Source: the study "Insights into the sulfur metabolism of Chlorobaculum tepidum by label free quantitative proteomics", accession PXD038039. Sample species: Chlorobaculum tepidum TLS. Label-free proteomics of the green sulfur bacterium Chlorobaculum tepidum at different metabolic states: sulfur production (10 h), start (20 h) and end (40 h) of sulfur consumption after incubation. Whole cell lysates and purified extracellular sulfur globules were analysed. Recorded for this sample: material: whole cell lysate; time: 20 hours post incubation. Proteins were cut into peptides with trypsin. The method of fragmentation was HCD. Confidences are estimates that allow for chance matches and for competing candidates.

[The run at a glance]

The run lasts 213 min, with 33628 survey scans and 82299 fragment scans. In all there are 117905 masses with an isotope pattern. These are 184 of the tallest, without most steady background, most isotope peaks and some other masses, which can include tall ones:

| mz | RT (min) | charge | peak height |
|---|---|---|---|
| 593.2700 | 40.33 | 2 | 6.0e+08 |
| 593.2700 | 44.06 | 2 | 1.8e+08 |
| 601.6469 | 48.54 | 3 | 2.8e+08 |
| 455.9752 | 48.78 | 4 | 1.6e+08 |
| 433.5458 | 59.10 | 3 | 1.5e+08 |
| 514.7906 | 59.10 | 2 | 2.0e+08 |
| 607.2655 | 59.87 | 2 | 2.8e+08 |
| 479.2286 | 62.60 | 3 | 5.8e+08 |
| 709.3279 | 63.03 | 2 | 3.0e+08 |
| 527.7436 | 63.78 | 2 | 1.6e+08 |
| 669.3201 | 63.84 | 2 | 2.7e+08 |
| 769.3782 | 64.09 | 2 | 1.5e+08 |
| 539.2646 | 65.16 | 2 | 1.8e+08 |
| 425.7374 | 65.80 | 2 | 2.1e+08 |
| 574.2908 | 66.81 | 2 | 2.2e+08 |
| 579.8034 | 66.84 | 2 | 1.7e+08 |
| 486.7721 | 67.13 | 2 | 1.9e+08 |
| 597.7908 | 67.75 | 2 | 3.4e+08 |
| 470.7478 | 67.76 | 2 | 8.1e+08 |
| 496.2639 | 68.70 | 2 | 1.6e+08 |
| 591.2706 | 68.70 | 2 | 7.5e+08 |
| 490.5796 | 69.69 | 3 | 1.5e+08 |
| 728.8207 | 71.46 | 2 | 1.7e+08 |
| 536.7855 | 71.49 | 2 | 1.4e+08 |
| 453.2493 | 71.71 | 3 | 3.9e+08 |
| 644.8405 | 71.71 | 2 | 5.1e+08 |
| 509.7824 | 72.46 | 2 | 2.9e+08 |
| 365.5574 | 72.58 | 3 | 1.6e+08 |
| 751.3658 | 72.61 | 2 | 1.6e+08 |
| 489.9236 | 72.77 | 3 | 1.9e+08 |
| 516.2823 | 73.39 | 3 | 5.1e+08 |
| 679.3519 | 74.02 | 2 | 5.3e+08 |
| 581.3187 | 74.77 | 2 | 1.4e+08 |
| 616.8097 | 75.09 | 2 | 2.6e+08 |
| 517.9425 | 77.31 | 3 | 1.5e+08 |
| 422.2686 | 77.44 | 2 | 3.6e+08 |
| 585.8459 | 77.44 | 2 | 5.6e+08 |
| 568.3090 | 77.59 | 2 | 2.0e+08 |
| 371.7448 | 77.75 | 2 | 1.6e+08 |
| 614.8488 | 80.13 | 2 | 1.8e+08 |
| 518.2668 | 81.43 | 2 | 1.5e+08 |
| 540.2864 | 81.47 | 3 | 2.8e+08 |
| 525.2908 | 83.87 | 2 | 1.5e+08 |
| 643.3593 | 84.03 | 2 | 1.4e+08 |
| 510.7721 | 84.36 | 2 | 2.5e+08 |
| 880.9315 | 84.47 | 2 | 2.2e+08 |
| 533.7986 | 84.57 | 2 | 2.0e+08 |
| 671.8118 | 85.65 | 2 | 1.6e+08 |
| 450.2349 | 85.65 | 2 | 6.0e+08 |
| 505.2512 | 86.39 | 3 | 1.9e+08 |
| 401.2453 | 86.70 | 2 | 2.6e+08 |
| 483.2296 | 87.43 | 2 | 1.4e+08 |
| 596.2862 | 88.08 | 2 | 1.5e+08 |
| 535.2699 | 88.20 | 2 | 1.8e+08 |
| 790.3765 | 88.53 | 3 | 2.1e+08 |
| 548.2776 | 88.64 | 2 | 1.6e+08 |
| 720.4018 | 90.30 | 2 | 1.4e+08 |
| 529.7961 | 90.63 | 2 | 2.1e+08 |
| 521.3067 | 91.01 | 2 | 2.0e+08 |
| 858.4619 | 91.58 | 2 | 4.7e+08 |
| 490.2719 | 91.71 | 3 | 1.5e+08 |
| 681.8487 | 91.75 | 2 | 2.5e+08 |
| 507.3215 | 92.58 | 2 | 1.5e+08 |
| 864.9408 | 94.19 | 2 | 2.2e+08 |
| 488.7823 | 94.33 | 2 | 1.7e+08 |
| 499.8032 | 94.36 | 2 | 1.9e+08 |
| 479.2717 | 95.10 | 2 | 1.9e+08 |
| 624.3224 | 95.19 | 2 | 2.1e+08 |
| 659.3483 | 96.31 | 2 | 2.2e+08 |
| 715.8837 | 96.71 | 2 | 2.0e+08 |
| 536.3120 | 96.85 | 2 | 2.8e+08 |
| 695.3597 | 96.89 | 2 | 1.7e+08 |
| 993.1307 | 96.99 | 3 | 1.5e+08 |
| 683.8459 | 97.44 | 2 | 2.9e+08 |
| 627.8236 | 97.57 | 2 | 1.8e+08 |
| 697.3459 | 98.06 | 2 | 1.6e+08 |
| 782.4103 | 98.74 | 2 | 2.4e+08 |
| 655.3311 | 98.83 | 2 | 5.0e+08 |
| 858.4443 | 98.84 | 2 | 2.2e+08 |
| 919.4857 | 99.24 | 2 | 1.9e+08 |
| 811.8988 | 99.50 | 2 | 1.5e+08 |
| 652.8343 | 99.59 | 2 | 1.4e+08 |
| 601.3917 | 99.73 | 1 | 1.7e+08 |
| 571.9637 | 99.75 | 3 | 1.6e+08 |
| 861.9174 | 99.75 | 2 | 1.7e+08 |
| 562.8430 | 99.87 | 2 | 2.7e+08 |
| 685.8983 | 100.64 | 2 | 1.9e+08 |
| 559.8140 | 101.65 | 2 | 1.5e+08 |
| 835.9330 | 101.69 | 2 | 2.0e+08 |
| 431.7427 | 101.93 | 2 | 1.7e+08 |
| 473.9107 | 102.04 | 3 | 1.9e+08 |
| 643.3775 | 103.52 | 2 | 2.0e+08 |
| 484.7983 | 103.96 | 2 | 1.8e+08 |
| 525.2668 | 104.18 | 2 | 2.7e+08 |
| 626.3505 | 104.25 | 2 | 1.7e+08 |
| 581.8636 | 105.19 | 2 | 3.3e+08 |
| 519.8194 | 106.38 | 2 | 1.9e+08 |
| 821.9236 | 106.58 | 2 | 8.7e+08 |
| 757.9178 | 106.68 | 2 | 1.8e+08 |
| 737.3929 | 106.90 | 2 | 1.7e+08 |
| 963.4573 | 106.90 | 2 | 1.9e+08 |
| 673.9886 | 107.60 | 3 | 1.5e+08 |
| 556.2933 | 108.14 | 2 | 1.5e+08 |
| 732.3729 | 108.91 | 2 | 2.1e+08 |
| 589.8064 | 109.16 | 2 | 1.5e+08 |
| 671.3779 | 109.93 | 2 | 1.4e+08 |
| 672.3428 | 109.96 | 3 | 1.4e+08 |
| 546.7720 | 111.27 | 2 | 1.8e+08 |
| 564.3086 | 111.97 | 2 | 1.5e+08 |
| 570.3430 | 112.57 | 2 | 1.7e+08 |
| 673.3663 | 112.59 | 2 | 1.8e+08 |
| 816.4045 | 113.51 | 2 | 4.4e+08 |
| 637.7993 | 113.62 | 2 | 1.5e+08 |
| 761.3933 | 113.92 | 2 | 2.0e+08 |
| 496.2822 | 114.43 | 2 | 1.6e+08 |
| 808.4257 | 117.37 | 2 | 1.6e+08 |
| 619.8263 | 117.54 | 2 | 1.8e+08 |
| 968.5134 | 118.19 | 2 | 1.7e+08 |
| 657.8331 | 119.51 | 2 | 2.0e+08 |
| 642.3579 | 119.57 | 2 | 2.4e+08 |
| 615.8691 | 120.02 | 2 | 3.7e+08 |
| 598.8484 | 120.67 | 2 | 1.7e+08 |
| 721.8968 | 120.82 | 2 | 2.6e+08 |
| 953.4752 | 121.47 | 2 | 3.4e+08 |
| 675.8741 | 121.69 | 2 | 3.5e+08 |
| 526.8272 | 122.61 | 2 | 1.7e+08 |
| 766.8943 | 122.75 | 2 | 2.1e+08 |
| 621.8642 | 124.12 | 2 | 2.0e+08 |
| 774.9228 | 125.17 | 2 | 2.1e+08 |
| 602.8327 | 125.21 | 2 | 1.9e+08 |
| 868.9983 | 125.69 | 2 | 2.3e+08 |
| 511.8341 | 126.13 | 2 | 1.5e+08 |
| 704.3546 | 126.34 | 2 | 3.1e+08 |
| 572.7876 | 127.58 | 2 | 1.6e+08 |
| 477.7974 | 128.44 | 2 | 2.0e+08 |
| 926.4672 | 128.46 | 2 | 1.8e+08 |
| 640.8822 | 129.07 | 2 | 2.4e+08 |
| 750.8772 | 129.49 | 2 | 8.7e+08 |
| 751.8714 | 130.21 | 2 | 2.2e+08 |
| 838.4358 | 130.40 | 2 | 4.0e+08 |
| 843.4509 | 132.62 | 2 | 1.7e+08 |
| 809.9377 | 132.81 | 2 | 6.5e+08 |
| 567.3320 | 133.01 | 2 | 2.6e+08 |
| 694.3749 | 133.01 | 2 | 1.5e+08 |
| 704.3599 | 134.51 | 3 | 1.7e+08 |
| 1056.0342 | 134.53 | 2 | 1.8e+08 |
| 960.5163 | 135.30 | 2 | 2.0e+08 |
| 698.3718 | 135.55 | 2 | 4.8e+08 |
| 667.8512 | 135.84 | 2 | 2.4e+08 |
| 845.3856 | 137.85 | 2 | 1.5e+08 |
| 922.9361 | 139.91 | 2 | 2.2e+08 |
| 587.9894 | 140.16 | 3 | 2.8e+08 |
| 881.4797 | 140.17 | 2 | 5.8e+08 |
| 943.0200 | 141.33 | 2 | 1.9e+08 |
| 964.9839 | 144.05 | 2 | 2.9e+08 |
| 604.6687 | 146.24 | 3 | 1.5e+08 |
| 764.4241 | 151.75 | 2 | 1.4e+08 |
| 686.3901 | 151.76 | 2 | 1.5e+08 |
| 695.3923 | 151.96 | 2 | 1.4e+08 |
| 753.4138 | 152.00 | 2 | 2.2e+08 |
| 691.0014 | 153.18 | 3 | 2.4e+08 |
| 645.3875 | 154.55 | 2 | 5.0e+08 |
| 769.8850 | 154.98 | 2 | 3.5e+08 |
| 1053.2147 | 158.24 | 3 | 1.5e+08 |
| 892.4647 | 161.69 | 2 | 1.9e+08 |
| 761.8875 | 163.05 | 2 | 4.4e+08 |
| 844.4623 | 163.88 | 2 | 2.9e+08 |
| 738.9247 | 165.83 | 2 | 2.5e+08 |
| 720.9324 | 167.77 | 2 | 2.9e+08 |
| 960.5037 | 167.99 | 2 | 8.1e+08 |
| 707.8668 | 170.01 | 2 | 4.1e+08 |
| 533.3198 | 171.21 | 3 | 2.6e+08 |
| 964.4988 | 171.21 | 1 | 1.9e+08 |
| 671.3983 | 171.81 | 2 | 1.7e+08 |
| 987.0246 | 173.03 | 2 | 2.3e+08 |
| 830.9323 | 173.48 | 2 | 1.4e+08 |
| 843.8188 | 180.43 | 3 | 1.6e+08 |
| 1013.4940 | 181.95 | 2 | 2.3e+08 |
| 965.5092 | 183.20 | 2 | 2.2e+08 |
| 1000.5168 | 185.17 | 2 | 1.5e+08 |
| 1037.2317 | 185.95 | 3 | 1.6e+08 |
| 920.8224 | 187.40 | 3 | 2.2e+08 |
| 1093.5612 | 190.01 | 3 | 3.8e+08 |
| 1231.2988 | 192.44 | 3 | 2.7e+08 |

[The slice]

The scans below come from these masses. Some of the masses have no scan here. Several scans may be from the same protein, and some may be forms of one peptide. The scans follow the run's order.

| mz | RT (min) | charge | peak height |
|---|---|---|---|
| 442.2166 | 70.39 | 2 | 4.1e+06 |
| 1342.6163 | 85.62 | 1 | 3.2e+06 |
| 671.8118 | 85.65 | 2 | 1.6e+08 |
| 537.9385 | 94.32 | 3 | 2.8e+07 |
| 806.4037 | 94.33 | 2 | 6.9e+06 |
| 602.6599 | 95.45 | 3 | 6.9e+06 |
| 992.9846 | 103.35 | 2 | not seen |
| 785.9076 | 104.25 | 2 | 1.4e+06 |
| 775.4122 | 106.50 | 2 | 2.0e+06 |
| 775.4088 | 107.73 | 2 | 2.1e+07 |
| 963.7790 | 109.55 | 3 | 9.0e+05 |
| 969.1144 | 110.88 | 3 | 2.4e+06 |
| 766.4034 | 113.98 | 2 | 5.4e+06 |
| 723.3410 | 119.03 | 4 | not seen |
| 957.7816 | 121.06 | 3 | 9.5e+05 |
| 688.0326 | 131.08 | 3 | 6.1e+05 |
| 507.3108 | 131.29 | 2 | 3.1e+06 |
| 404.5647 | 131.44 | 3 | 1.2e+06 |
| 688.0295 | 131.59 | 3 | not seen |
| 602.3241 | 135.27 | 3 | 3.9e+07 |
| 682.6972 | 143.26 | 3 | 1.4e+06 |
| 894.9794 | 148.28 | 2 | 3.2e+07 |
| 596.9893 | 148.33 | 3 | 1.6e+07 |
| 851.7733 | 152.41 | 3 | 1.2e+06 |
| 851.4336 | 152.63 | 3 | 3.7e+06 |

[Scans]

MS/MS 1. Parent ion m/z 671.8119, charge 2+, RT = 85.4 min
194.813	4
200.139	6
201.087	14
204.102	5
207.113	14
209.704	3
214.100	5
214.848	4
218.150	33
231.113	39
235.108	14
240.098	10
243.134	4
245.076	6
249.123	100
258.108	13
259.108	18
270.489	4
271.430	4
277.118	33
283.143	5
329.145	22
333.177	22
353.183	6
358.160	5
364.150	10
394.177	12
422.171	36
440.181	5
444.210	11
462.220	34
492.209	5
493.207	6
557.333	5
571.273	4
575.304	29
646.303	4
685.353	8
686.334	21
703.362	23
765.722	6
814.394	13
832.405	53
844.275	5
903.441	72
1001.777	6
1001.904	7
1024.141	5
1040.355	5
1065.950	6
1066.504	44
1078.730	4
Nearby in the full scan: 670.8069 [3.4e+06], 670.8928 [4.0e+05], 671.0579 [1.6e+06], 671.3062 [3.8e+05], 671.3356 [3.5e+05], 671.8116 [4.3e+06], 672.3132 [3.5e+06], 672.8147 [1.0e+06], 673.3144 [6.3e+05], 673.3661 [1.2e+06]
Leading candidate: EFYAEQIEDAK (0.99)
Annotated peaks: 200.14: y2-H2O; 201.09: int. AE; 207.11: int. YA-CO; 218.15: y2; 235.11: int. YA; 240.10: int. EQ-H2O; 243.13: int. IE; 245.08: int. ED; 249.12: a2; 258.11: int. EQ; 259.11: b2-H2O; 277.12: b2; 329.15: int. AEQ; 333.18: y3; 358.16: int. IED; 364.15: int. YAE; 422.17: b3-H2O; 440.18: b3; 444.21: y4-H2O; 462.22: y4; 492.21: int. YAEQ; 493.21: b4-H2O; 575.30: y5; 685.35: y6-H2O; 686.33: y6-NH3; 703.36: y6; 814.39: y7-H2O; 832.41: y7; 903.44: y8; 1066.50: y9

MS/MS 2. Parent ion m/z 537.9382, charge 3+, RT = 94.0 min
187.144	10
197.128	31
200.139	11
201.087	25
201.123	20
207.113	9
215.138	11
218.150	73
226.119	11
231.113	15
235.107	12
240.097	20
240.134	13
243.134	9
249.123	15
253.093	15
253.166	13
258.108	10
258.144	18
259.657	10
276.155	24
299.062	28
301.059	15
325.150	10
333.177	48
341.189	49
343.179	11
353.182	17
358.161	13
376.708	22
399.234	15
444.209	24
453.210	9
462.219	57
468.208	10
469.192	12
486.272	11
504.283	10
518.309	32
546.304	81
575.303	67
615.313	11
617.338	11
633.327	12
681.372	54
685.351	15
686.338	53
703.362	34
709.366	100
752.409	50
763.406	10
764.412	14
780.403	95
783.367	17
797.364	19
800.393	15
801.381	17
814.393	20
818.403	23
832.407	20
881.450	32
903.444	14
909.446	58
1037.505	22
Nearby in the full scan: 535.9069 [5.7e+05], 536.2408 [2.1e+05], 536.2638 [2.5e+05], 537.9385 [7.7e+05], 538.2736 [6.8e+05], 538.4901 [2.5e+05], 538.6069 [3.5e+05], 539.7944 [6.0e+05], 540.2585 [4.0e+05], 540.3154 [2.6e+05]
Relative to scan 1, the neutral mass is about 269.18 Da heavier. Shared peaks include that scan's y2, y3, y4, y5, y6, y7 and y8. Moved by the same mass: that scan's b2 to 546.30 (b4 here), b3 to 709.37 (b5 here).
Leading candidate: LREFYAEQIEDAK (0.99)
Annotated peaks: 200.14: y2-H2O; 201.09: int. AE; 201.12: y2-NH3; 207.11: int. YA-CO; 215.14: int. IE-CO; 218.15: y2; 235.11: int. YA; 240.10: int. EQ-H2O; 243.13: int. IE; 253.17: b2-NH3; 258.11: int. EQ; 333.18: y3; 343.18: y6-H2O 2+; 358.16: int. IED; 399.23: b3; 444.21: y4-H2O; 462.22: y4; 518.31: a4; 546.30: b4; 575.30: y5; 681.37: a5; 685.35: y6-H2O; 686.34: y6-NH3; 703.36: y6; 709.37: b5; 752.41: a6; 780.40: b6; 814.39: y7-H2O; 832.41: y7; 881.45: a7; 903.44: y8; 909.45: b7; 1037.51: b8

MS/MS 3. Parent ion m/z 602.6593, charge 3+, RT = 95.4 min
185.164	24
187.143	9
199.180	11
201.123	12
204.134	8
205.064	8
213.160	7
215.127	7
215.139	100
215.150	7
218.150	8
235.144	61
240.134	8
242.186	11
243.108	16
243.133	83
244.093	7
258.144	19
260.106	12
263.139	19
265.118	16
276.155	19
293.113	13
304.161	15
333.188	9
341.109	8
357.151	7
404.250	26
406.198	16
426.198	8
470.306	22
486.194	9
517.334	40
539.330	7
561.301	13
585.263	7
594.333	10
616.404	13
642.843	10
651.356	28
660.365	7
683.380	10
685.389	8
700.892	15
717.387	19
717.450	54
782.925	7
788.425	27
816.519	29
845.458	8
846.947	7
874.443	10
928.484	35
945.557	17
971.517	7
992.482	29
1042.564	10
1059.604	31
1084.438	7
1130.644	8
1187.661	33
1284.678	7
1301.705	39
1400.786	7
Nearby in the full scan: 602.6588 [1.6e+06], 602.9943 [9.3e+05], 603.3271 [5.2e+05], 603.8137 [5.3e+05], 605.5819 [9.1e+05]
Leading candidate: IEYVNGANEVTVLKEK (0.99)
Annotated peaks: 201.12: int. VT; 215.14: a2; 235.14: int. YV-CO; 242.19: int. LK; 243.11: int. NGA; 243.13: b2; 244.09: int. NE; 258.14: y2-H2O; 263.14: int. YV; 265.12: int. EY-CO; 276.16: y2; 293.11: int. EY; 357.15: int. NGAN; 404.25: y3; 406.20: b3; 517.33: y4; 594.33: y11 2+; 616.40: y5; 642.84: y12-NH3 2+; 651.36: y12 2+; 700.89: y13 2+; 717.45: y6; 816.52: y7; 846.95: y15 2+; 945.56: y8; 1059.60: y9; 1130.64: y10; 1187.66: y11; 1284.68: y12-NH3; 1301.71: y12
Probably mixed in: VIGM[Oxidation]AGVLDSAR [z=2] - 213.16: b2; 333.19: y3; 561.30: y5; 660.37: y6; 717.39: y7; 788.43: y8; 992.48: y10

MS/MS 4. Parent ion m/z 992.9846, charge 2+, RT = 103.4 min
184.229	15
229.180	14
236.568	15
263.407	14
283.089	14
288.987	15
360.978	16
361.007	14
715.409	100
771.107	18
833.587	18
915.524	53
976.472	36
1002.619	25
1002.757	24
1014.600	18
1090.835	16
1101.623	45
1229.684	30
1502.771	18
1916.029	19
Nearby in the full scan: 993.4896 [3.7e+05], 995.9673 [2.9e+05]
Leading candidate: GDFYGSEQSVTVPAATTVR (0.90)
Annotated peaks: 715.41: y7; 915.52: y9; 1014.60: y10; 1101.62: y11; 1229.68: y12; 1502.77: y15

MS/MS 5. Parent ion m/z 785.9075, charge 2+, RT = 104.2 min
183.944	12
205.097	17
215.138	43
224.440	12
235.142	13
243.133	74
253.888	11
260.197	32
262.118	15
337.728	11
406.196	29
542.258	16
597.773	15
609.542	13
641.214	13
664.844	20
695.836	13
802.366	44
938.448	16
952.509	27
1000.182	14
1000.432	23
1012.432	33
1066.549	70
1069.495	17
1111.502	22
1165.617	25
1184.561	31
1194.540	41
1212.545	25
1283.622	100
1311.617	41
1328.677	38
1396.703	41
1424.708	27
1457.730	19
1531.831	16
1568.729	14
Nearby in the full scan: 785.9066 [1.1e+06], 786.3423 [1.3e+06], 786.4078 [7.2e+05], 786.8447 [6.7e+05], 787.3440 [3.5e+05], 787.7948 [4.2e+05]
Compared with scan 3, this peptide measures about 235.16 Da lighter. Shared peaks include scan 3's b2 and b3. Shifted by that mass: scan 3's y11 to 952.51 (y9 here), y12 to 1066.55 (y10 here).
Leading candidate: IEYVNGANEVTVLK, carrying a sodium ion in place of a proton (+21.982 Da) at an undetermined site (0.90)
Annotated peaks: 215.14: a2; 243.13: b2; 260.20: y2; 406.20: b3; 664.84: y12 2+; 952.51: y9; 1012.43: b9; 1066.55: y10; 1111.50: b10; 1165.62: y11; 1184.56: a11; 1194.54: b11-H2O; 1212.55: b11; 1283.62: a12; 1311.62: b12; 1328.68: y12; 1396.70: a13; 1424.71: b13; 1457.73: y13

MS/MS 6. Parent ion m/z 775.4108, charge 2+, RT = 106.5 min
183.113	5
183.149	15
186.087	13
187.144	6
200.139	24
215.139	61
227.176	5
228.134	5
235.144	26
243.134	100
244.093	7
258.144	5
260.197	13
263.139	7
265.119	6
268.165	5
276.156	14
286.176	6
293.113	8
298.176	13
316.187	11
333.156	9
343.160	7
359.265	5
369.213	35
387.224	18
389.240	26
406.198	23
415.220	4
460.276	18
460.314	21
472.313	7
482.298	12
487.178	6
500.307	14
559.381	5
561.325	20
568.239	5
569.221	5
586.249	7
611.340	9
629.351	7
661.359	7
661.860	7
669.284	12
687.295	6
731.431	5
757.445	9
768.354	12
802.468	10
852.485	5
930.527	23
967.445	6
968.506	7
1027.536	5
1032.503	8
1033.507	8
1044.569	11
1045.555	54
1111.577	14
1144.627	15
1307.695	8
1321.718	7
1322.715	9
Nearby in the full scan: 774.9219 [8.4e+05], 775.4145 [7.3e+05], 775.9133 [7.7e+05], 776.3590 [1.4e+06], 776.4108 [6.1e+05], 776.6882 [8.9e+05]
Compared with scan 5, this peptide measures about 20.99 Da lighter. Recurring here: that scan's b2, b3 and y2. Shifted by that mass: that scan's y10 to 1045.56, y11 to 1144.63, y12 to 1307.70.
Leading candidate: IEYVN[Deamidated]GANEVTVLK (0.99)
Annotated peaks: 215.14: a2; 243.13: b2; 244.09: int. N[Deamidated]GA; 260.20: y2; 343.16: int. NEV; 359.27: y3; 406.20: b3; 460.31: y4; 559.38: y5; 802.47: y7; 930.53: y9; 1027.54: y10-H2O; 1045.56: y10; 1144.63: y11; 1307.70: y12

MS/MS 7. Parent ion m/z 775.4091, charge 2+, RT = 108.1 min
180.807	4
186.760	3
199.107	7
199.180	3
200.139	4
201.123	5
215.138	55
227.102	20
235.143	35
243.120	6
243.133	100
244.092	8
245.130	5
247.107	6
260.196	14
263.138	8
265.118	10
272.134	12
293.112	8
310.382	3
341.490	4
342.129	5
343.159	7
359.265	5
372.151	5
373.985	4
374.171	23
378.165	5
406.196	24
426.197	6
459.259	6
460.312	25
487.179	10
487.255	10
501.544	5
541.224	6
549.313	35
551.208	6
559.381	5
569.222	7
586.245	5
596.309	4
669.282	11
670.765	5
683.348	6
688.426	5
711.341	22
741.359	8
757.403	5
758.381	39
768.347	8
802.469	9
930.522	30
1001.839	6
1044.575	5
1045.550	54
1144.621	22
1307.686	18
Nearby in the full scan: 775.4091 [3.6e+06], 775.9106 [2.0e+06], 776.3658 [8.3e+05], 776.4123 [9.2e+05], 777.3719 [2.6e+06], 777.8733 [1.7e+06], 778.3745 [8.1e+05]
Same precursor as scan 6, but 2 min later. Recurring here: scan 6's y3, y4, y5, y7, y9, y10, y11 and y12.
Leading candidate: IEYVN[Deamidated]GANEVTVLK (0.99)
Annotated peaks: 201.12: int. VT; 215.14: a2; 235.14: int. YV-CO; 243.13: b2; 244.09: int. NE; 260.20: y2; 263.14: int. YV; 265.12: int. EY-CO; 293.11: int. EY; 343.16: int. NEV; 359.27: y3; 372.15: int. GANE; 378.17: int. YVN[Deamidated]; 406.20: b3; 460.31: y4; 487.26: b4-H2O; 559.38: y5; 688.43: y6; 802.47: y7; 930.52: y9; 1045.55: y10; 1144.62: y11; 1307.69: y12

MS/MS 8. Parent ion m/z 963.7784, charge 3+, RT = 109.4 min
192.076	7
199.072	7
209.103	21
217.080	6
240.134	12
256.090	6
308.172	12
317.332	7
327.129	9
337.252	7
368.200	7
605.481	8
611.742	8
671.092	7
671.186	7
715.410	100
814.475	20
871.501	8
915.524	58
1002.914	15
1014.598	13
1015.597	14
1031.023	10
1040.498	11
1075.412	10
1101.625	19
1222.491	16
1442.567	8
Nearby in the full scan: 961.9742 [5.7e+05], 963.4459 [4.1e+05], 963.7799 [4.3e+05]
Compared with scan 4, this peptide measures about 904.36 Da heavier. The peaks in common include that scan's y7, y9, y10 and y11.
Leading candidate: AHVSYMTDGDFYGSEQSVTVPAATTVR (0.90)
Annotated peaks: 199.07: int. TD-H2O; 209.10: b2; 217.08: int. TD; 240.13: int. PAA; 308.17: b3; 715.41: y7; 814.48: y8; 915.52: y9; 1014.60: y10; 1015.60: y10 13C; 1101.63: y11

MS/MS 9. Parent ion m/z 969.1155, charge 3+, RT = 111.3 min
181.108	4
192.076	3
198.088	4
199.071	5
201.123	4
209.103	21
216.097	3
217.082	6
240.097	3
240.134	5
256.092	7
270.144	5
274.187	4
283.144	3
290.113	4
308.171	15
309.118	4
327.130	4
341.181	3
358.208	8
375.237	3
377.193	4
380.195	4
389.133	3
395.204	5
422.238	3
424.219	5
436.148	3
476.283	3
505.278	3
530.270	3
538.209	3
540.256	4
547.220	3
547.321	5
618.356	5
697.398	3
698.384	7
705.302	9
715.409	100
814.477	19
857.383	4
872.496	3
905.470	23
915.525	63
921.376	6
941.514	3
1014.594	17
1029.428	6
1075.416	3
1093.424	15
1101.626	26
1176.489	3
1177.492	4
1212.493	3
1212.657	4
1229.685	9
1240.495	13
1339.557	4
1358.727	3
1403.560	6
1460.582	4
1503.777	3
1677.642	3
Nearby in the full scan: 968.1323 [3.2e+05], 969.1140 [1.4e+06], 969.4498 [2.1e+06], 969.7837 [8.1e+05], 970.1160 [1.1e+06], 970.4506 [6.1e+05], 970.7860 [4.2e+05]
Against scan 8, this peptide measures about 16.01 Da heavier. The peaks in common include scan 8's b2, b3, y7, y8, y9, y10 and y11.
Leading candidate: AHVSYM[Oxidation]TDGDFYGSEQSVTVPAATTVR (0.99)
Annotated peaks: 181.11: a2; 198.09: int. QS-H2O; 199.07: int. TD-H2O; 201.12: int. VT; 209.10: b2; 216.10: int. QS; 217.08: int. TD; 240.13: int. PAA; 274.19: y2; 308.17: b3; 341.18: int. PAAT; 358.21: y7 2+; 375.24: y3; 377.19: b4-H2O; 389.13: int. TDGD; 395.20: b4; 476.28: y4; 538.21: b10-H2O 2+; 540.26: b5-H2O; 547.22: b10 2+; 547.32: y5; 618.36: y6; 697.40: y7-H2O; 698.38: y7-NH3; 705.30: b6; 715.41: y7; 814.48: y8; 857.38: b8-CH4SO; 915.53: y9; 921.38: b8; 1014.59: y10; 1029.43: b10-CH4SO; 1075.42: b10-H2O; 1093.42: b10; 1101.63: y11; 1176.49: b11-CH4SO; 1177.49: b11-CH4SO 13C; 1212.49: a11; 1212.66: y12-NH3; 1229.69: y12; 1240.50: b11; 1339.56: b12-CH4SO; 1358.73: y13; 1403.56: b12; 1460.58: b13

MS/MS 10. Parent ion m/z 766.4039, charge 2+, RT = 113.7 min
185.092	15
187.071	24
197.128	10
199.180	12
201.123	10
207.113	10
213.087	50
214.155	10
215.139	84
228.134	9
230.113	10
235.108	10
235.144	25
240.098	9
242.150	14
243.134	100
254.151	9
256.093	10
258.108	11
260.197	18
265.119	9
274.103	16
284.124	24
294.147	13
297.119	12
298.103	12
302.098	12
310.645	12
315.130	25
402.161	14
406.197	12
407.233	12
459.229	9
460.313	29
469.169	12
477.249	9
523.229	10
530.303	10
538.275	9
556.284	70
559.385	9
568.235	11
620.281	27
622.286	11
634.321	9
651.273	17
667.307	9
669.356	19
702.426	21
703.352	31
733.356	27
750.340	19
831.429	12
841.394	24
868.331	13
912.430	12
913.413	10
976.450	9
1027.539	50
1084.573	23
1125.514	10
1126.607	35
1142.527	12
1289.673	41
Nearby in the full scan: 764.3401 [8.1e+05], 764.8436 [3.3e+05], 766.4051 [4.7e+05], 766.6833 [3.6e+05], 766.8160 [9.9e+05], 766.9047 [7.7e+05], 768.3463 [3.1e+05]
Leading candidate: IEYVNGAN[Ammonia-loss]EVTVLK (0.20) / IEYVN[Ammonia-loss]GANEVTVLK (0.20) / none of these (0.60)
Too few site-determining ions to place the modification firmly.
Annotated peaks, taking the likeliest candidate: 215.14: a2; 243.13: b2; 260.20: y2; 298.10: int. AN[Ammonia-loss]E; 406.20: b3; 460.31: y4; 559.39: y5; 1027.54: y10; 1126.61: y11; 1289.67: y12

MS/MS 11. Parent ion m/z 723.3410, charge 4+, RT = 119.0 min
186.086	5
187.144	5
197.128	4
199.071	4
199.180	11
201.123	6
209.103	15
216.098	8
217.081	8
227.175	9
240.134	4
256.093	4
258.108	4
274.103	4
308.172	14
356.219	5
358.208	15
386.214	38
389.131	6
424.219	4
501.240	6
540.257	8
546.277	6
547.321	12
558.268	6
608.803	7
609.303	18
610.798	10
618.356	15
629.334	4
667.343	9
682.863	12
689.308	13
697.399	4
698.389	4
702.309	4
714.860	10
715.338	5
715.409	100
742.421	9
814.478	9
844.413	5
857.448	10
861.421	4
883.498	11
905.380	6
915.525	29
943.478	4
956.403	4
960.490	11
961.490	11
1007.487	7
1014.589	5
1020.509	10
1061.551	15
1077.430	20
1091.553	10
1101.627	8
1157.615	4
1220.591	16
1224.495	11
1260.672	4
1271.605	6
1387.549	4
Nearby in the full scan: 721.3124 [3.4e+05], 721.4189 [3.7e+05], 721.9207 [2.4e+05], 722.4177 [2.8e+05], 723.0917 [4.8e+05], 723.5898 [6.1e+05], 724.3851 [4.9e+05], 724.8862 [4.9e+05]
Leading candidate: AHVSYMTDGDFYGSEQSVTVPAATTVR isolated at M+1 (0.99)
Annotated peaks: 197.13: int. VP; 199.07: int. TD-H2O; 201.12: int. VT; 209.10: b2; 216.10: int. QS; 217.08: int. TD; 240.13: int. PAA; 256.09: int. TDG-H2O; 258.11: int. EQ; 274.10: int. TDG; 308.17: b3; 358.21: y7 2+; 389.13: int. TDGD; 540.26: b5-H2O; 547.32: y5; 558.27: b5; 618.36: y6; 689.31: b6; 697.40: y7-H2O; 698.39: y7-NH3; 715.41: y7; 814.48: y8; 905.38: b8; 915.53: y9; 1014.59: y10; 1077.43: b10; 1101.63: y11; 1224.50: b11

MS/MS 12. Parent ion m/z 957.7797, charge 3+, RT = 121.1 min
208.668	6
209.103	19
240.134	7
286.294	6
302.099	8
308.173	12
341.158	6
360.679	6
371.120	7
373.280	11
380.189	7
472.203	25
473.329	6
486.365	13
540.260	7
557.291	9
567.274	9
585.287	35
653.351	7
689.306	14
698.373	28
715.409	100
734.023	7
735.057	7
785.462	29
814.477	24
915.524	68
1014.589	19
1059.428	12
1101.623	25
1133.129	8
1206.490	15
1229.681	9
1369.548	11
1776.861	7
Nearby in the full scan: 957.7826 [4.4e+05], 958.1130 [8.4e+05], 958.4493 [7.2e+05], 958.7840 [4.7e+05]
Leading candidate: AHVSYMTDGD[Dehydrated]FYGSEQSVTVPAATTVR (0.10) / AHVSYMTD[Dehydrated]GDFYGSEQSVTVPAATTVR (0.10) / AHVSYMT[Dehydrated]DGDFYGSEQSVTVPAATTVR (0.10) / none of these (0.70)
Too few site-determining ions to place the modification firmly.
Annotated peaks, taking the likeliest candidate: 209.10: b2; 240.13: int. PAA; 308.17: b3; 371.12: int. TDGD[Dehydrated]; 540.26: b5-H2O; 689.31: b6; 715.41: y7; 814.48: y8; 915.52: y9; 1014.59: y10; 1059.43: b10; 1101.62: y11; 1206.49: b11; 1229.68: y12; 1369.55: b12

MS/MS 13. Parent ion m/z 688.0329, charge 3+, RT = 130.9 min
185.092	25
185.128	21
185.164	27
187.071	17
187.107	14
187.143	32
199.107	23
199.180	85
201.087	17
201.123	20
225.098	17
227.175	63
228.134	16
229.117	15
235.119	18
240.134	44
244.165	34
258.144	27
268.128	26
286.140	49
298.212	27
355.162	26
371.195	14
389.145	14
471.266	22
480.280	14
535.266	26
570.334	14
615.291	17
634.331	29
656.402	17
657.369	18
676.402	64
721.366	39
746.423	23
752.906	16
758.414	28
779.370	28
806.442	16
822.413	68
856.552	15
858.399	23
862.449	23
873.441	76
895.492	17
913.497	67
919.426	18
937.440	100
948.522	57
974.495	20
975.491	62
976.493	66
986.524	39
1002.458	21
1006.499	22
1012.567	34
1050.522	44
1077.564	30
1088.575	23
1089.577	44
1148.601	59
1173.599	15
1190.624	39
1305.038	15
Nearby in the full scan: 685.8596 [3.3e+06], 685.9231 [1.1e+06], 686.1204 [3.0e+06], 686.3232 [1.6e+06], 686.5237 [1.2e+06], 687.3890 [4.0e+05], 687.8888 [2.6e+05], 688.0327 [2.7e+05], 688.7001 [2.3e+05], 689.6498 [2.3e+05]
Leading candidate: EKTALLAGEVIDTSVM[Oxidation]NVR (0.99)
Annotated peaks: 240.13: b2-H2O; 258.14: b2; 268.13: int. GEV-H2O; 286.14: int. GEV; 298.21: int. ALL; 371.20: int. LAGE; 471.27: y4-CH4SO; 535.27: y4; 570.33: y5-CH4SO; 634.33: y5; 656.40: b6; 657.37: y6-CH4SO; 721.37: y6; 758.41: y7-CH4SO; 822.41: y7; 873.44: y8-CH4SO; 895.49: b9-H2O; 913.50: b9; 919.43: y8-H2O; 937.44: y8; 986.52: y9-CH4SO; 1012.57: b10; 1050.52: y9

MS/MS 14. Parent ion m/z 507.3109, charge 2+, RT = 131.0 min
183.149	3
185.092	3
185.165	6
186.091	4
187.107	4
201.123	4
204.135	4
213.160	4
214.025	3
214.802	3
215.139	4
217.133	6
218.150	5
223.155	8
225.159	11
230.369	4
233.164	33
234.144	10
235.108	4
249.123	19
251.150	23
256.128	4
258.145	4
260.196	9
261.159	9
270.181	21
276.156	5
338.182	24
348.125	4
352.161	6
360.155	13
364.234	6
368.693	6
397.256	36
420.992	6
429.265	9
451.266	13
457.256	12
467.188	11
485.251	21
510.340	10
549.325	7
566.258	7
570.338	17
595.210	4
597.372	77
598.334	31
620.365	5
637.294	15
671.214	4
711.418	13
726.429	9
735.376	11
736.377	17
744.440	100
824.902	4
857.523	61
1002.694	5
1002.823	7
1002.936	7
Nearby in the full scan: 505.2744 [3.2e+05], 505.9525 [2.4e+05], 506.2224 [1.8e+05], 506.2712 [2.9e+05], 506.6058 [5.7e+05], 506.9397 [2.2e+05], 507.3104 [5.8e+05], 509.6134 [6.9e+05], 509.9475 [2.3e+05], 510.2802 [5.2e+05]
Leading candidate: GVLFSLHLK (0.99)
Annotated peaks: 185.17: int. VL-CO; 201.12: int. SL; 213.16: int. VL; 223.16: int. LH-CO; 233.16: int. LF-CO; 235.11: int. FS; 251.15: int. LH; 260.20: y2; 261.16: int. LF; 270.18: b3; 338.18: int. SLH; 364.23: int. LHL; 397.26: y3; 429.27: y7 2+; 451.27: int. SLHL; 485.25: int. FSLH; 510.34: y4; 597.37: y5; 726.43: y6-H2O; 744.44: y6; 857.52: y7

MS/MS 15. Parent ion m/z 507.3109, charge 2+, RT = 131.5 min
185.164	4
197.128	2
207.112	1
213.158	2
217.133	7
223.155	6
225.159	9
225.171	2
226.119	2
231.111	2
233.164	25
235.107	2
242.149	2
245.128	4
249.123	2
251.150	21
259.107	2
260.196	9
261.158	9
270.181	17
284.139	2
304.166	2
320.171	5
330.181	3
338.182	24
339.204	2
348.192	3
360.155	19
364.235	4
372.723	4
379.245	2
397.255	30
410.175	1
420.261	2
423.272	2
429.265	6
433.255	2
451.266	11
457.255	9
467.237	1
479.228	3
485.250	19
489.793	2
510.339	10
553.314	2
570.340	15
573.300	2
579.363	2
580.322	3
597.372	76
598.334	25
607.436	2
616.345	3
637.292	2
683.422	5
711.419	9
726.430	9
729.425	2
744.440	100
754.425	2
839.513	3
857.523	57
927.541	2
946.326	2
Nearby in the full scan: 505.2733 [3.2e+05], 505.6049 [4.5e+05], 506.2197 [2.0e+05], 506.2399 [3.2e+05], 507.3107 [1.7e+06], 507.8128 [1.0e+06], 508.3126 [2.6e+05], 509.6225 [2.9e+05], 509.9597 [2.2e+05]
Same precursor as scan 14. Shared peaks include scan 14's b3, y2, y3, y4, y5, y6, y7 and y7 2+.
Leading candidate: GVLFSLHLK (0.99)
Annotated peaks: 185.16: int. VL-CO; 207.11: int. FS-CO; 213.16: int. VL; 223.16: int. LH-CO; 233.16: int. LF-CO; 235.11: int. FS; 251.15: int. LH; 260.20: y2; 261.16: int. LF; 270.18: b3; 320.17: int. SLH-H2O; 330.18: int. LFS-H2O; 338.18: int. SLH; 348.19: int. LFS; 364.24: int. LHL; 372.72: y6 2+; 379.25: y3-H2O; 397.26: y3; 420.26: y7-H2O 2+; 429.27: y7 2+; 451.27: int. SLHL; 485.25: int. FSLH; 510.34: y4; 579.36: y5-H2O; 597.37: y5; 726.43: y6-H2O; 744.44: y6; 754.43: b7; 839.51: y7-H2O; 857.52: y7

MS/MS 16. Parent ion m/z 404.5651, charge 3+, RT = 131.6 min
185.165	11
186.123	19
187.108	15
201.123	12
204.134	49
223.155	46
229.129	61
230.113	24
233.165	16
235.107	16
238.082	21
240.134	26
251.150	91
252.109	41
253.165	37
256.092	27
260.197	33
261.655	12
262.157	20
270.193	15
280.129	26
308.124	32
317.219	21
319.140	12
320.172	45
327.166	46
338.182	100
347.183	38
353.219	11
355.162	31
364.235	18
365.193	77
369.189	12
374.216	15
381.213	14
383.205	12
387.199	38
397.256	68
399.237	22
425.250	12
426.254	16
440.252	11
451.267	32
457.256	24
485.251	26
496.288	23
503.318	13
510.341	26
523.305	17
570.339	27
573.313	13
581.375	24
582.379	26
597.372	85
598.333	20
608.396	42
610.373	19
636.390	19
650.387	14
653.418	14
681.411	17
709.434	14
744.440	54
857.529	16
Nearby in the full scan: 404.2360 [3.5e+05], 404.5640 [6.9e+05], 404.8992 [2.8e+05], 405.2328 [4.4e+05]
Relative to scan 14, the neutral mass is about 198.07 Da heavier. Shared peaks include that scan's y2, y3, y4, y5, y6 and y7.
Leading candidate: SQ[Ammonia-loss]GVLFSLHLK (0.70) / none of these (0.30)
Annotated peaks: 238.08: b3-H2O; 256.09: b3; 260.20: y2; 327.17: a4; 355.16: b4; 397.26: y3; 510.34: y4; 597.37: y5; 744.44: y6; 857.53: y7

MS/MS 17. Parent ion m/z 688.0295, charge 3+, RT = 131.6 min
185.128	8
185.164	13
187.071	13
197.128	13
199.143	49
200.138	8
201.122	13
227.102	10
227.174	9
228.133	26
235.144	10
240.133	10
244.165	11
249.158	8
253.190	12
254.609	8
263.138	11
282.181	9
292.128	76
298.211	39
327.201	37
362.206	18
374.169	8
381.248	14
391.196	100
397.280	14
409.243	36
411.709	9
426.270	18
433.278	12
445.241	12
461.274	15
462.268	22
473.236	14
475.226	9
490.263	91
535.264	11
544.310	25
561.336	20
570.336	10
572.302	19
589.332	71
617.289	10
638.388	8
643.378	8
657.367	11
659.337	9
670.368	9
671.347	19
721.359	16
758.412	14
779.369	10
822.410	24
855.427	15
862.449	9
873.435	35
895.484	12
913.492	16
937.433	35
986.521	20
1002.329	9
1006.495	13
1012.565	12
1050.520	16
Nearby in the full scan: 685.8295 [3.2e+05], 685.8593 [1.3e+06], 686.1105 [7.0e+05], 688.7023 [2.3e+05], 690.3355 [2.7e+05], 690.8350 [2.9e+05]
The same precursor as scan 13. The peaks in common include that scan's b9, b10, y4, y6, y7, y8 and y9.
Leading candidate: EKTALLAGEVIDTSVM[Oxidation]NVR (0.90)
Annotated peaks: 240.13: b2-H2O; 411.71: y7 2+; 535.26: y4; 570.34: y5-CH4SO; 638.39: b6-H2O; 657.37: y6-CH4SO; 721.36: y6; 758.41: y7-CH4SO; 822.41: y7; 873.44: y8-CH4SO; 895.48: b9-H2O; 913.49: b9; 937.43: y8; 986.52: y9-CH4SO; 1012.57: b10; 1050.52: y9

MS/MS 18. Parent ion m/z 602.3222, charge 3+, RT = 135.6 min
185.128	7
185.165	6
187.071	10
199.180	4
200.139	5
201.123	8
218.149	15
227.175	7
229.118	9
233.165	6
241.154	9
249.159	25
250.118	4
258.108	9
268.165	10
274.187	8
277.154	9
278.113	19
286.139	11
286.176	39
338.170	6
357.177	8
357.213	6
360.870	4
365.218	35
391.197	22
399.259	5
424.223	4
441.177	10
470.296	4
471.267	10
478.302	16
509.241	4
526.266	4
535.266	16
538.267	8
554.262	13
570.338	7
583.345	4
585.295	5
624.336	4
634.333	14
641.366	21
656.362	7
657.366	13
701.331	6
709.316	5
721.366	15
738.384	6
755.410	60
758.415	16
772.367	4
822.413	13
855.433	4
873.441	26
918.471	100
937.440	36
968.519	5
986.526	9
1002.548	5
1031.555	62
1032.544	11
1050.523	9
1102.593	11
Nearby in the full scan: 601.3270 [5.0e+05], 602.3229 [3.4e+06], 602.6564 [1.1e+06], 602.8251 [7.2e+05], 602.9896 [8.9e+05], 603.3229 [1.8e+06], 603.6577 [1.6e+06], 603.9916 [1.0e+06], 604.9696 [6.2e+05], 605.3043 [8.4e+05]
Relative to scan 17, this peptide measures about 257.12 Da lighter. The peaks in common include scan 17's y4, y6, y7, y8 and y9. Shifted by that mass: scan 17's b9 to 656.36 (b7 here).
Leading candidate: TALLAGEVIDTSVM[Oxidation]NVR (0.99)
Annotated peaks: 258.11: int. AGE; 268.17: b3-H2O; 274.19: y2; 286.14: int. GEV; 286.18: b3; 357.18: int. AGEV; 399.26: b4; 470.30: b5; 471.27: y4-CH4SO; 535.27: y4; 570.34: y5-CH4SO; 634.33: y5; 656.36: b7; 657.37: y6-CH4SO; 721.37: y6; 758.42: y7-CH4SO; 822.41: y7; 873.44: y8-CH4SO; 937.44: y8; 986.53: y9-CH4SO; 1050.52: y9

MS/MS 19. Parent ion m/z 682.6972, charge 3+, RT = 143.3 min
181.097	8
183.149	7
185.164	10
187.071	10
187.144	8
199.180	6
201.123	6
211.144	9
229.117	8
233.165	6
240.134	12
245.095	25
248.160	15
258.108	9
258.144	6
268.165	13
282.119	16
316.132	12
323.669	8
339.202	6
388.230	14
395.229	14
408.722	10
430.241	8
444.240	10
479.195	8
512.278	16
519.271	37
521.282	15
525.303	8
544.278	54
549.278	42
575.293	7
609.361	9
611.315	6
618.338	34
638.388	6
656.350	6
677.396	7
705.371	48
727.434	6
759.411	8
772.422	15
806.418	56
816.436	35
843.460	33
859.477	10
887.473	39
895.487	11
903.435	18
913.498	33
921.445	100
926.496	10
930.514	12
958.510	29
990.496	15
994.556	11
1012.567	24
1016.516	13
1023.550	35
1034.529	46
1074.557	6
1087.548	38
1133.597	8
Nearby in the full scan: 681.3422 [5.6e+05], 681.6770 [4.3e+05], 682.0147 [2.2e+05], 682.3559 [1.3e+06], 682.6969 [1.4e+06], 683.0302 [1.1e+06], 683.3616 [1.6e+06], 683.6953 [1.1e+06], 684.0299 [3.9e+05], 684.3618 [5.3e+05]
Relative to scan 17, this peptide measures about 16.00 Da lighter. The peaks in common include that scan's b9 and b10. Shifted by that mass: that scan's y4 to 519.27, y6 to 705.37, y7 to 806.42, y8 to 921.45, y9 to 1034.53.
Leading candidate: EKTALLAGEVIDTSVMNVR (0.90)
Annotated peaks: 187.07: int. GE; 201.12: int. EV-CO; 229.12: int. EV; 240.13: b2-H2O; 258.11: int. AGE; 258.14: b2; 388.23: y3; 519.27: y4; 525.30: b5-H2O; 618.34: y5; 638.39: b6-H2O; 705.37: y6; 727.43: b7; 806.42: y7; 895.49: b9-H2O; 903.44: y8-H2O; 913.50: b9; 921.45: y8; 994.56: b10-H2O; 1012.57: b10; 1016.52: y9-H2O; 1023.55: p 2+; 1034.53: y9; 1133.60: y10
Probably mixed in: SGHPGLPLGAAPM[Oxidation]AYTLFTK [z=3] - 248.16: y2; 282.12: b3; 395.23: y3; 549.28: b6; 609.36: y5; 759.41: b8; 772.42: y6; 816.44: b9; 843.46: y7; 887.47: b10; 958.51: b11; 990.50: y8; 1087.55: y9

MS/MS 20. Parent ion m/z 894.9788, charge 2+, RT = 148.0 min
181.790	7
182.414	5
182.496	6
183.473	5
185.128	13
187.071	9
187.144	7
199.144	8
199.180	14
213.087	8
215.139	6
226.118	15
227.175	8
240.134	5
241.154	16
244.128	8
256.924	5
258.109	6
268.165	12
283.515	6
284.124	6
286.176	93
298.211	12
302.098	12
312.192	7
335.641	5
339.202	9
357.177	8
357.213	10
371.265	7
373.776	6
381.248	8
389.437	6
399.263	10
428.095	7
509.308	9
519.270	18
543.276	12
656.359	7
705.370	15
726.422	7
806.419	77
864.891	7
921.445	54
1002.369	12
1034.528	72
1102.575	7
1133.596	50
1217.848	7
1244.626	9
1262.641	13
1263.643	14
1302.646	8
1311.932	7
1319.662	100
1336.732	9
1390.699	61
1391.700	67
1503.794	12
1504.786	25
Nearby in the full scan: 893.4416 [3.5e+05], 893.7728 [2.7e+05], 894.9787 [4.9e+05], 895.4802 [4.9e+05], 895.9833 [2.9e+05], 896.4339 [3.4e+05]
Compared with scan 18, the neutral mass is about 16.00 Da lighter. Recurring here: that scan's b3, b4 and b7. Shifted by that mass: that scan's y4 to 519.27, y6 to 705.37, y7 to 806.42, y8 to 921.45, y9 to 1034.53.
Leading candidate: TALLAGEVIDTSVMNVR (0.99)
Annotated peaks: 185.13: int. AL; 187.07: int. GE; 199.18: int. LL-CO; 227.18: int. LL; 258.11: int. AGE; 268.17: b3-H2O; 286.18: b3; 298.21: int. ALL; 357.18: int. AGEV; 371.27: a4; 381.25: b4-H2O; 399.26: b4; 509.31: b6-H2O; 519.27: y4; 656.36: b7; 705.37: y6; 806.42: y7; 921.45: y8; 1034.53: y9; 1133.60: y10; 1244.63: y11-H2O; 1262.64: y11; 1263.64: y11 13C; 1302.65: y12-NH3; 1319.66: y12; 1390.70: y13; 1391.70: y13 13C; 1503.79: y14

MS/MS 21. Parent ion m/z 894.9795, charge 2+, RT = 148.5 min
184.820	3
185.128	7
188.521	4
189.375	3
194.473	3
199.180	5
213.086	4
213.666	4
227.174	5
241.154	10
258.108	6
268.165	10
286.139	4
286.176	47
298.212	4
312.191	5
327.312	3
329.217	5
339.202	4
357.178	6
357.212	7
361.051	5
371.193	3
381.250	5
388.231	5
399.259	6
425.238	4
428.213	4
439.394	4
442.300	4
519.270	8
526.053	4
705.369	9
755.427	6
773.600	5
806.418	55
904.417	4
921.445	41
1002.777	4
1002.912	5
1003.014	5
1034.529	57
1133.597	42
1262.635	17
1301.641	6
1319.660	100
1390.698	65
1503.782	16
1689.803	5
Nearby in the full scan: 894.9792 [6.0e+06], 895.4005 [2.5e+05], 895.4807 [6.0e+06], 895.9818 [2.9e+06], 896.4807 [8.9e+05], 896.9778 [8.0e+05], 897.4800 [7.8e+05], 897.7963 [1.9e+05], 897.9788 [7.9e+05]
Same precursor as scan 20. Shared peaks include scan 20's y7, y8, y9, y10, y11, y12, y13 and y14.
Leading candidate: TALLAGEVIDTSVMNVR (0.99)
Annotated peaks: 185.13: int. AL; 199.18: int. LL-CO; 227.17: int. LL; 258.11: int. AGE; 268.17: b3-H2O; 286.14: int. GEV; 286.18: b3; 298.21: int. ALL; 357.18: int. AGEV; 371.19: int. LAGE; 381.25: b4-H2O; 388.23: y3; 399.26: b4; 519.27: y4; 705.37: y6; 755.43: b8; 806.42: y7; 904.42: y8-NH3; 921.45: y8; 1034.53: y9; 1133.60: y10; 1262.64: y11; 1301.64: y12-H2O; 1319.66: y12; 1390.70: y13; 1503.78: y14

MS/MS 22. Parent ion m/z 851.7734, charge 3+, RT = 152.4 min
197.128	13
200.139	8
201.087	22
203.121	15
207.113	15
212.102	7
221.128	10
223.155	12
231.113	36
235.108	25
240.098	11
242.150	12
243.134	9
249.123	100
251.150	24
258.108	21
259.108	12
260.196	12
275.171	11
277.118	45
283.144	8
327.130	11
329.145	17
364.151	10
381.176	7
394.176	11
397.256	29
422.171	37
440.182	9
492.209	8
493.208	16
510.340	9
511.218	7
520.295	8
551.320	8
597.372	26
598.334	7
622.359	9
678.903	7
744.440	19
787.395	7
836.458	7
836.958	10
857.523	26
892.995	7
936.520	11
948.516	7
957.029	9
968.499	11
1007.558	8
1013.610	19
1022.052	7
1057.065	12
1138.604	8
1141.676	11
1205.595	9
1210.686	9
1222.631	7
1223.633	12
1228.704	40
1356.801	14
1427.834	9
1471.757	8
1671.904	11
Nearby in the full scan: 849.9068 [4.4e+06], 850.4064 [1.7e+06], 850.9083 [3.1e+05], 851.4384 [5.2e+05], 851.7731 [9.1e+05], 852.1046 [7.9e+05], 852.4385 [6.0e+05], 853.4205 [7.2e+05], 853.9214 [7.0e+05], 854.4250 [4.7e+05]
Leading candidate: EFYAEQIEDAKSQGVLFSLHLK isolated at M+1 (0.99)
Annotated peaks: 200.14: int. AK; 201.09: int. AE; 207.11: int. YA-CO; 223.16: int. LH-CO; 235.11: int. YA; 240.10: int. EQ-H2O; 242.15: int. QI; 243.13: int. IE; 249.12: a2; 251.15: int. LH; 258.11: int. EQ; 259.11: b2-H2O; 260.20: y2; 277.12: b2; 329.15: int. AEQ; 364.15: int. YAE; 397.26: y3; 422.17: b3-H2O; 440.18: b3; 492.21: int. YAEQ; 493.21: b4-H2O; 510.34: y4; 511.22: b4; 597.37: y5; 678.90: y12 2+; 744.44: y6; 836.46: y15 2+; 836.96: y15 2+ 13C; 857.52: y7; 893.00: y16 2+; 948.52: y17-NH3 2+; 957.03: y17 2+; 1013.61: y9; 1057.07: y19 2+; 1138.60: y20 2+; 1141.68: y10; 1210.69: y11-H2O; 1228.70: y11; 1356.80: y12; 1427.83: y13; 1671.90: y15

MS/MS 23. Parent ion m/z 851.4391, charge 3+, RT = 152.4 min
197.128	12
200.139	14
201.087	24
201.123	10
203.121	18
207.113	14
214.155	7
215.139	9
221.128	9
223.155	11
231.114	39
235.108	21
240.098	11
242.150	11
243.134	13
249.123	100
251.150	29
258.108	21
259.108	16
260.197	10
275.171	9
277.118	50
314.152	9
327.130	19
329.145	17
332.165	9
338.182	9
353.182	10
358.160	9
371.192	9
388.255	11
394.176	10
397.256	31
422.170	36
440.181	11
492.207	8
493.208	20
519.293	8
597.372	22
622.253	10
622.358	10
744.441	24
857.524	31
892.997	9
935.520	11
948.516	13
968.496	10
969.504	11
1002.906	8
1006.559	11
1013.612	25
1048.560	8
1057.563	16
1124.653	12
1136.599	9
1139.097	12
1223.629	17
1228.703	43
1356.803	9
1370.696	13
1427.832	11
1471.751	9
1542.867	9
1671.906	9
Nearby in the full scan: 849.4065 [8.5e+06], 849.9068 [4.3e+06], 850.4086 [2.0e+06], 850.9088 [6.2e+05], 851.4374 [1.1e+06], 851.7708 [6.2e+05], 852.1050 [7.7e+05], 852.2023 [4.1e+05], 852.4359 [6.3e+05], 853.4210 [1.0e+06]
Relative to scan 1, this peptide measures about 1209.69 Da heavier. Recurring here: that scan's b2 and b3. Moved by the same mass: that scan's y2 to 1427.83 (y13 here), y3 to 1542.87 (y14 here), y4 to 1671.91 (y15 here).
Leading candidate: EFYAEQIEDAKSQGVLFSLHLK (0.99)
Annotated peaks: 200.14: int. AK; 201.09: int. AE; 201.12: int. SL; 207.11: int. YA-CO; 214.16: int. QI-CO; 215.14: int. IE-CO; 223.16: int. LH-CO; 235.11: int. YA; 240.10: int. EQ-H2O; 242.15: int. QI; 243.13: int. IE; 249.12: a2; 251.15: int. LH; 258.11: int. EQ; 259.11: b2-H2O; 260.20: y2; 277.12: b2; 329.15: int. AEQ; 338.18: int. SLH; 353.18: int. EQI-H2O; 358.16: int. IED; 371.19: int. EQI; 397.26: y3; 422.17: b3-H2O; 440.18: b3; 492.21: int. YAEQ; 493.21: b4-H2O; 597.37: y5; 622.25: b5-H2O; 744.44: y6; 857.52: y7; 893.00: y16 2+; 948.52: y17-NH3 2+; 1013.61: y9; 1048.56: y19-NH3 2+; 1124.65: y10-NH3; 1228.70: y11; 1356.80: y12; 1427.83: y13; 1542.87: y14; 1671.91: y15

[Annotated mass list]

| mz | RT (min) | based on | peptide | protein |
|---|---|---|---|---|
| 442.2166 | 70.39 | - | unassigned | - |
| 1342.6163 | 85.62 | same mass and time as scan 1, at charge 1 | EFYAEQIEDAK | icd |
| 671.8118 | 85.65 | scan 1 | EFYAEQIEDAK | icd |
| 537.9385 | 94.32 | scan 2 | LREFYAEQIEDAK | icd |
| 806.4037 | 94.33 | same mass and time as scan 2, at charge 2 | LREFYAEQIEDAK | icd |
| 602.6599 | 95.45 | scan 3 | IEYVNGANEVTVLKEK | icd |
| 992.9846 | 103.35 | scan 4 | GDFYGSEQSVTVPAATTVR | icd |
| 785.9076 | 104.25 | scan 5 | IEYVNGANEVTVLK plus a sodium ion in place of a proton (+21.982 Da), site not determined | icd |
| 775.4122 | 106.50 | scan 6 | IEYVN[Deamidated]GANEVTVLK | icd |
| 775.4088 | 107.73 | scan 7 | IEYVN[Deamidated]GANEVTVLK | icd |
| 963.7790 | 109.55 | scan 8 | AHVSYMTDGDFYGSEQSVTVPAATTVR | icd |
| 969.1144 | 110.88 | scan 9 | AHVSYM[Oxidation]TDGDFYGSEQSVTVPAATTVR | icd |
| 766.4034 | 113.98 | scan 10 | IEYVNGAN[Ammonia-loss]EVTVLK (only a guess) | icd, if the peptide is right |
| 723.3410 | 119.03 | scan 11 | AHVSYMTDGDFYGSEQSVTVPAATTVR isolated at M+1 | icd |
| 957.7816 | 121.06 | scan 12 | AHVSYMTDGD[Dehydrated]FYGSEQSVTVPAATTVR (only a guess) | icd, if the peptide is right |
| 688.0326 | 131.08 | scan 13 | EKTALLAGEVIDTSVM[Oxidation]NVR | icd |
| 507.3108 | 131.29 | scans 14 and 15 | GVLFSLHLK | icd |
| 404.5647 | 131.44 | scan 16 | SQ[Ammonia-loss]GVLFSLHLK (uncertain) | icd, if the peptide is right |
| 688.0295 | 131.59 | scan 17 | EKTALLAGEVIDTSVM[Oxidation]NVR | icd |
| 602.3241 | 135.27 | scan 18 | TALLAGEVIDTSVM[Oxidation]NVR | icd |
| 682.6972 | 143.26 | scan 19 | EKTALLAGEVIDTSVMNVR | icd |
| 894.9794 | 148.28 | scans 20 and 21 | TALLAGEVIDTSVMNVR | icd |
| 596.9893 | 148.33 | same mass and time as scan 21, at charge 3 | TALLAGEVIDTSVMNVR | icd |
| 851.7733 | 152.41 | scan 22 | EFYAEQIEDAKSQGVLFSLHLK isolated at M+1 | icd |
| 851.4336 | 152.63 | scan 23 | EFYAEQIEDAKSQGVLFSLHLK | icd |

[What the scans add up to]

- Scans 1, 2, 3, 4, 5, 6, 7, 8, 9, 11, 13, 14, 15, 17, 18, 19, 20, 21, 22 and 23: 10 peptides of Isocitrate dehydrogenase [NADP] (icd, Q8KFH5). These scans cover residues 172-231 and 233-256 of its 741 residues. Scans 10, 12 and 16 may belong here too.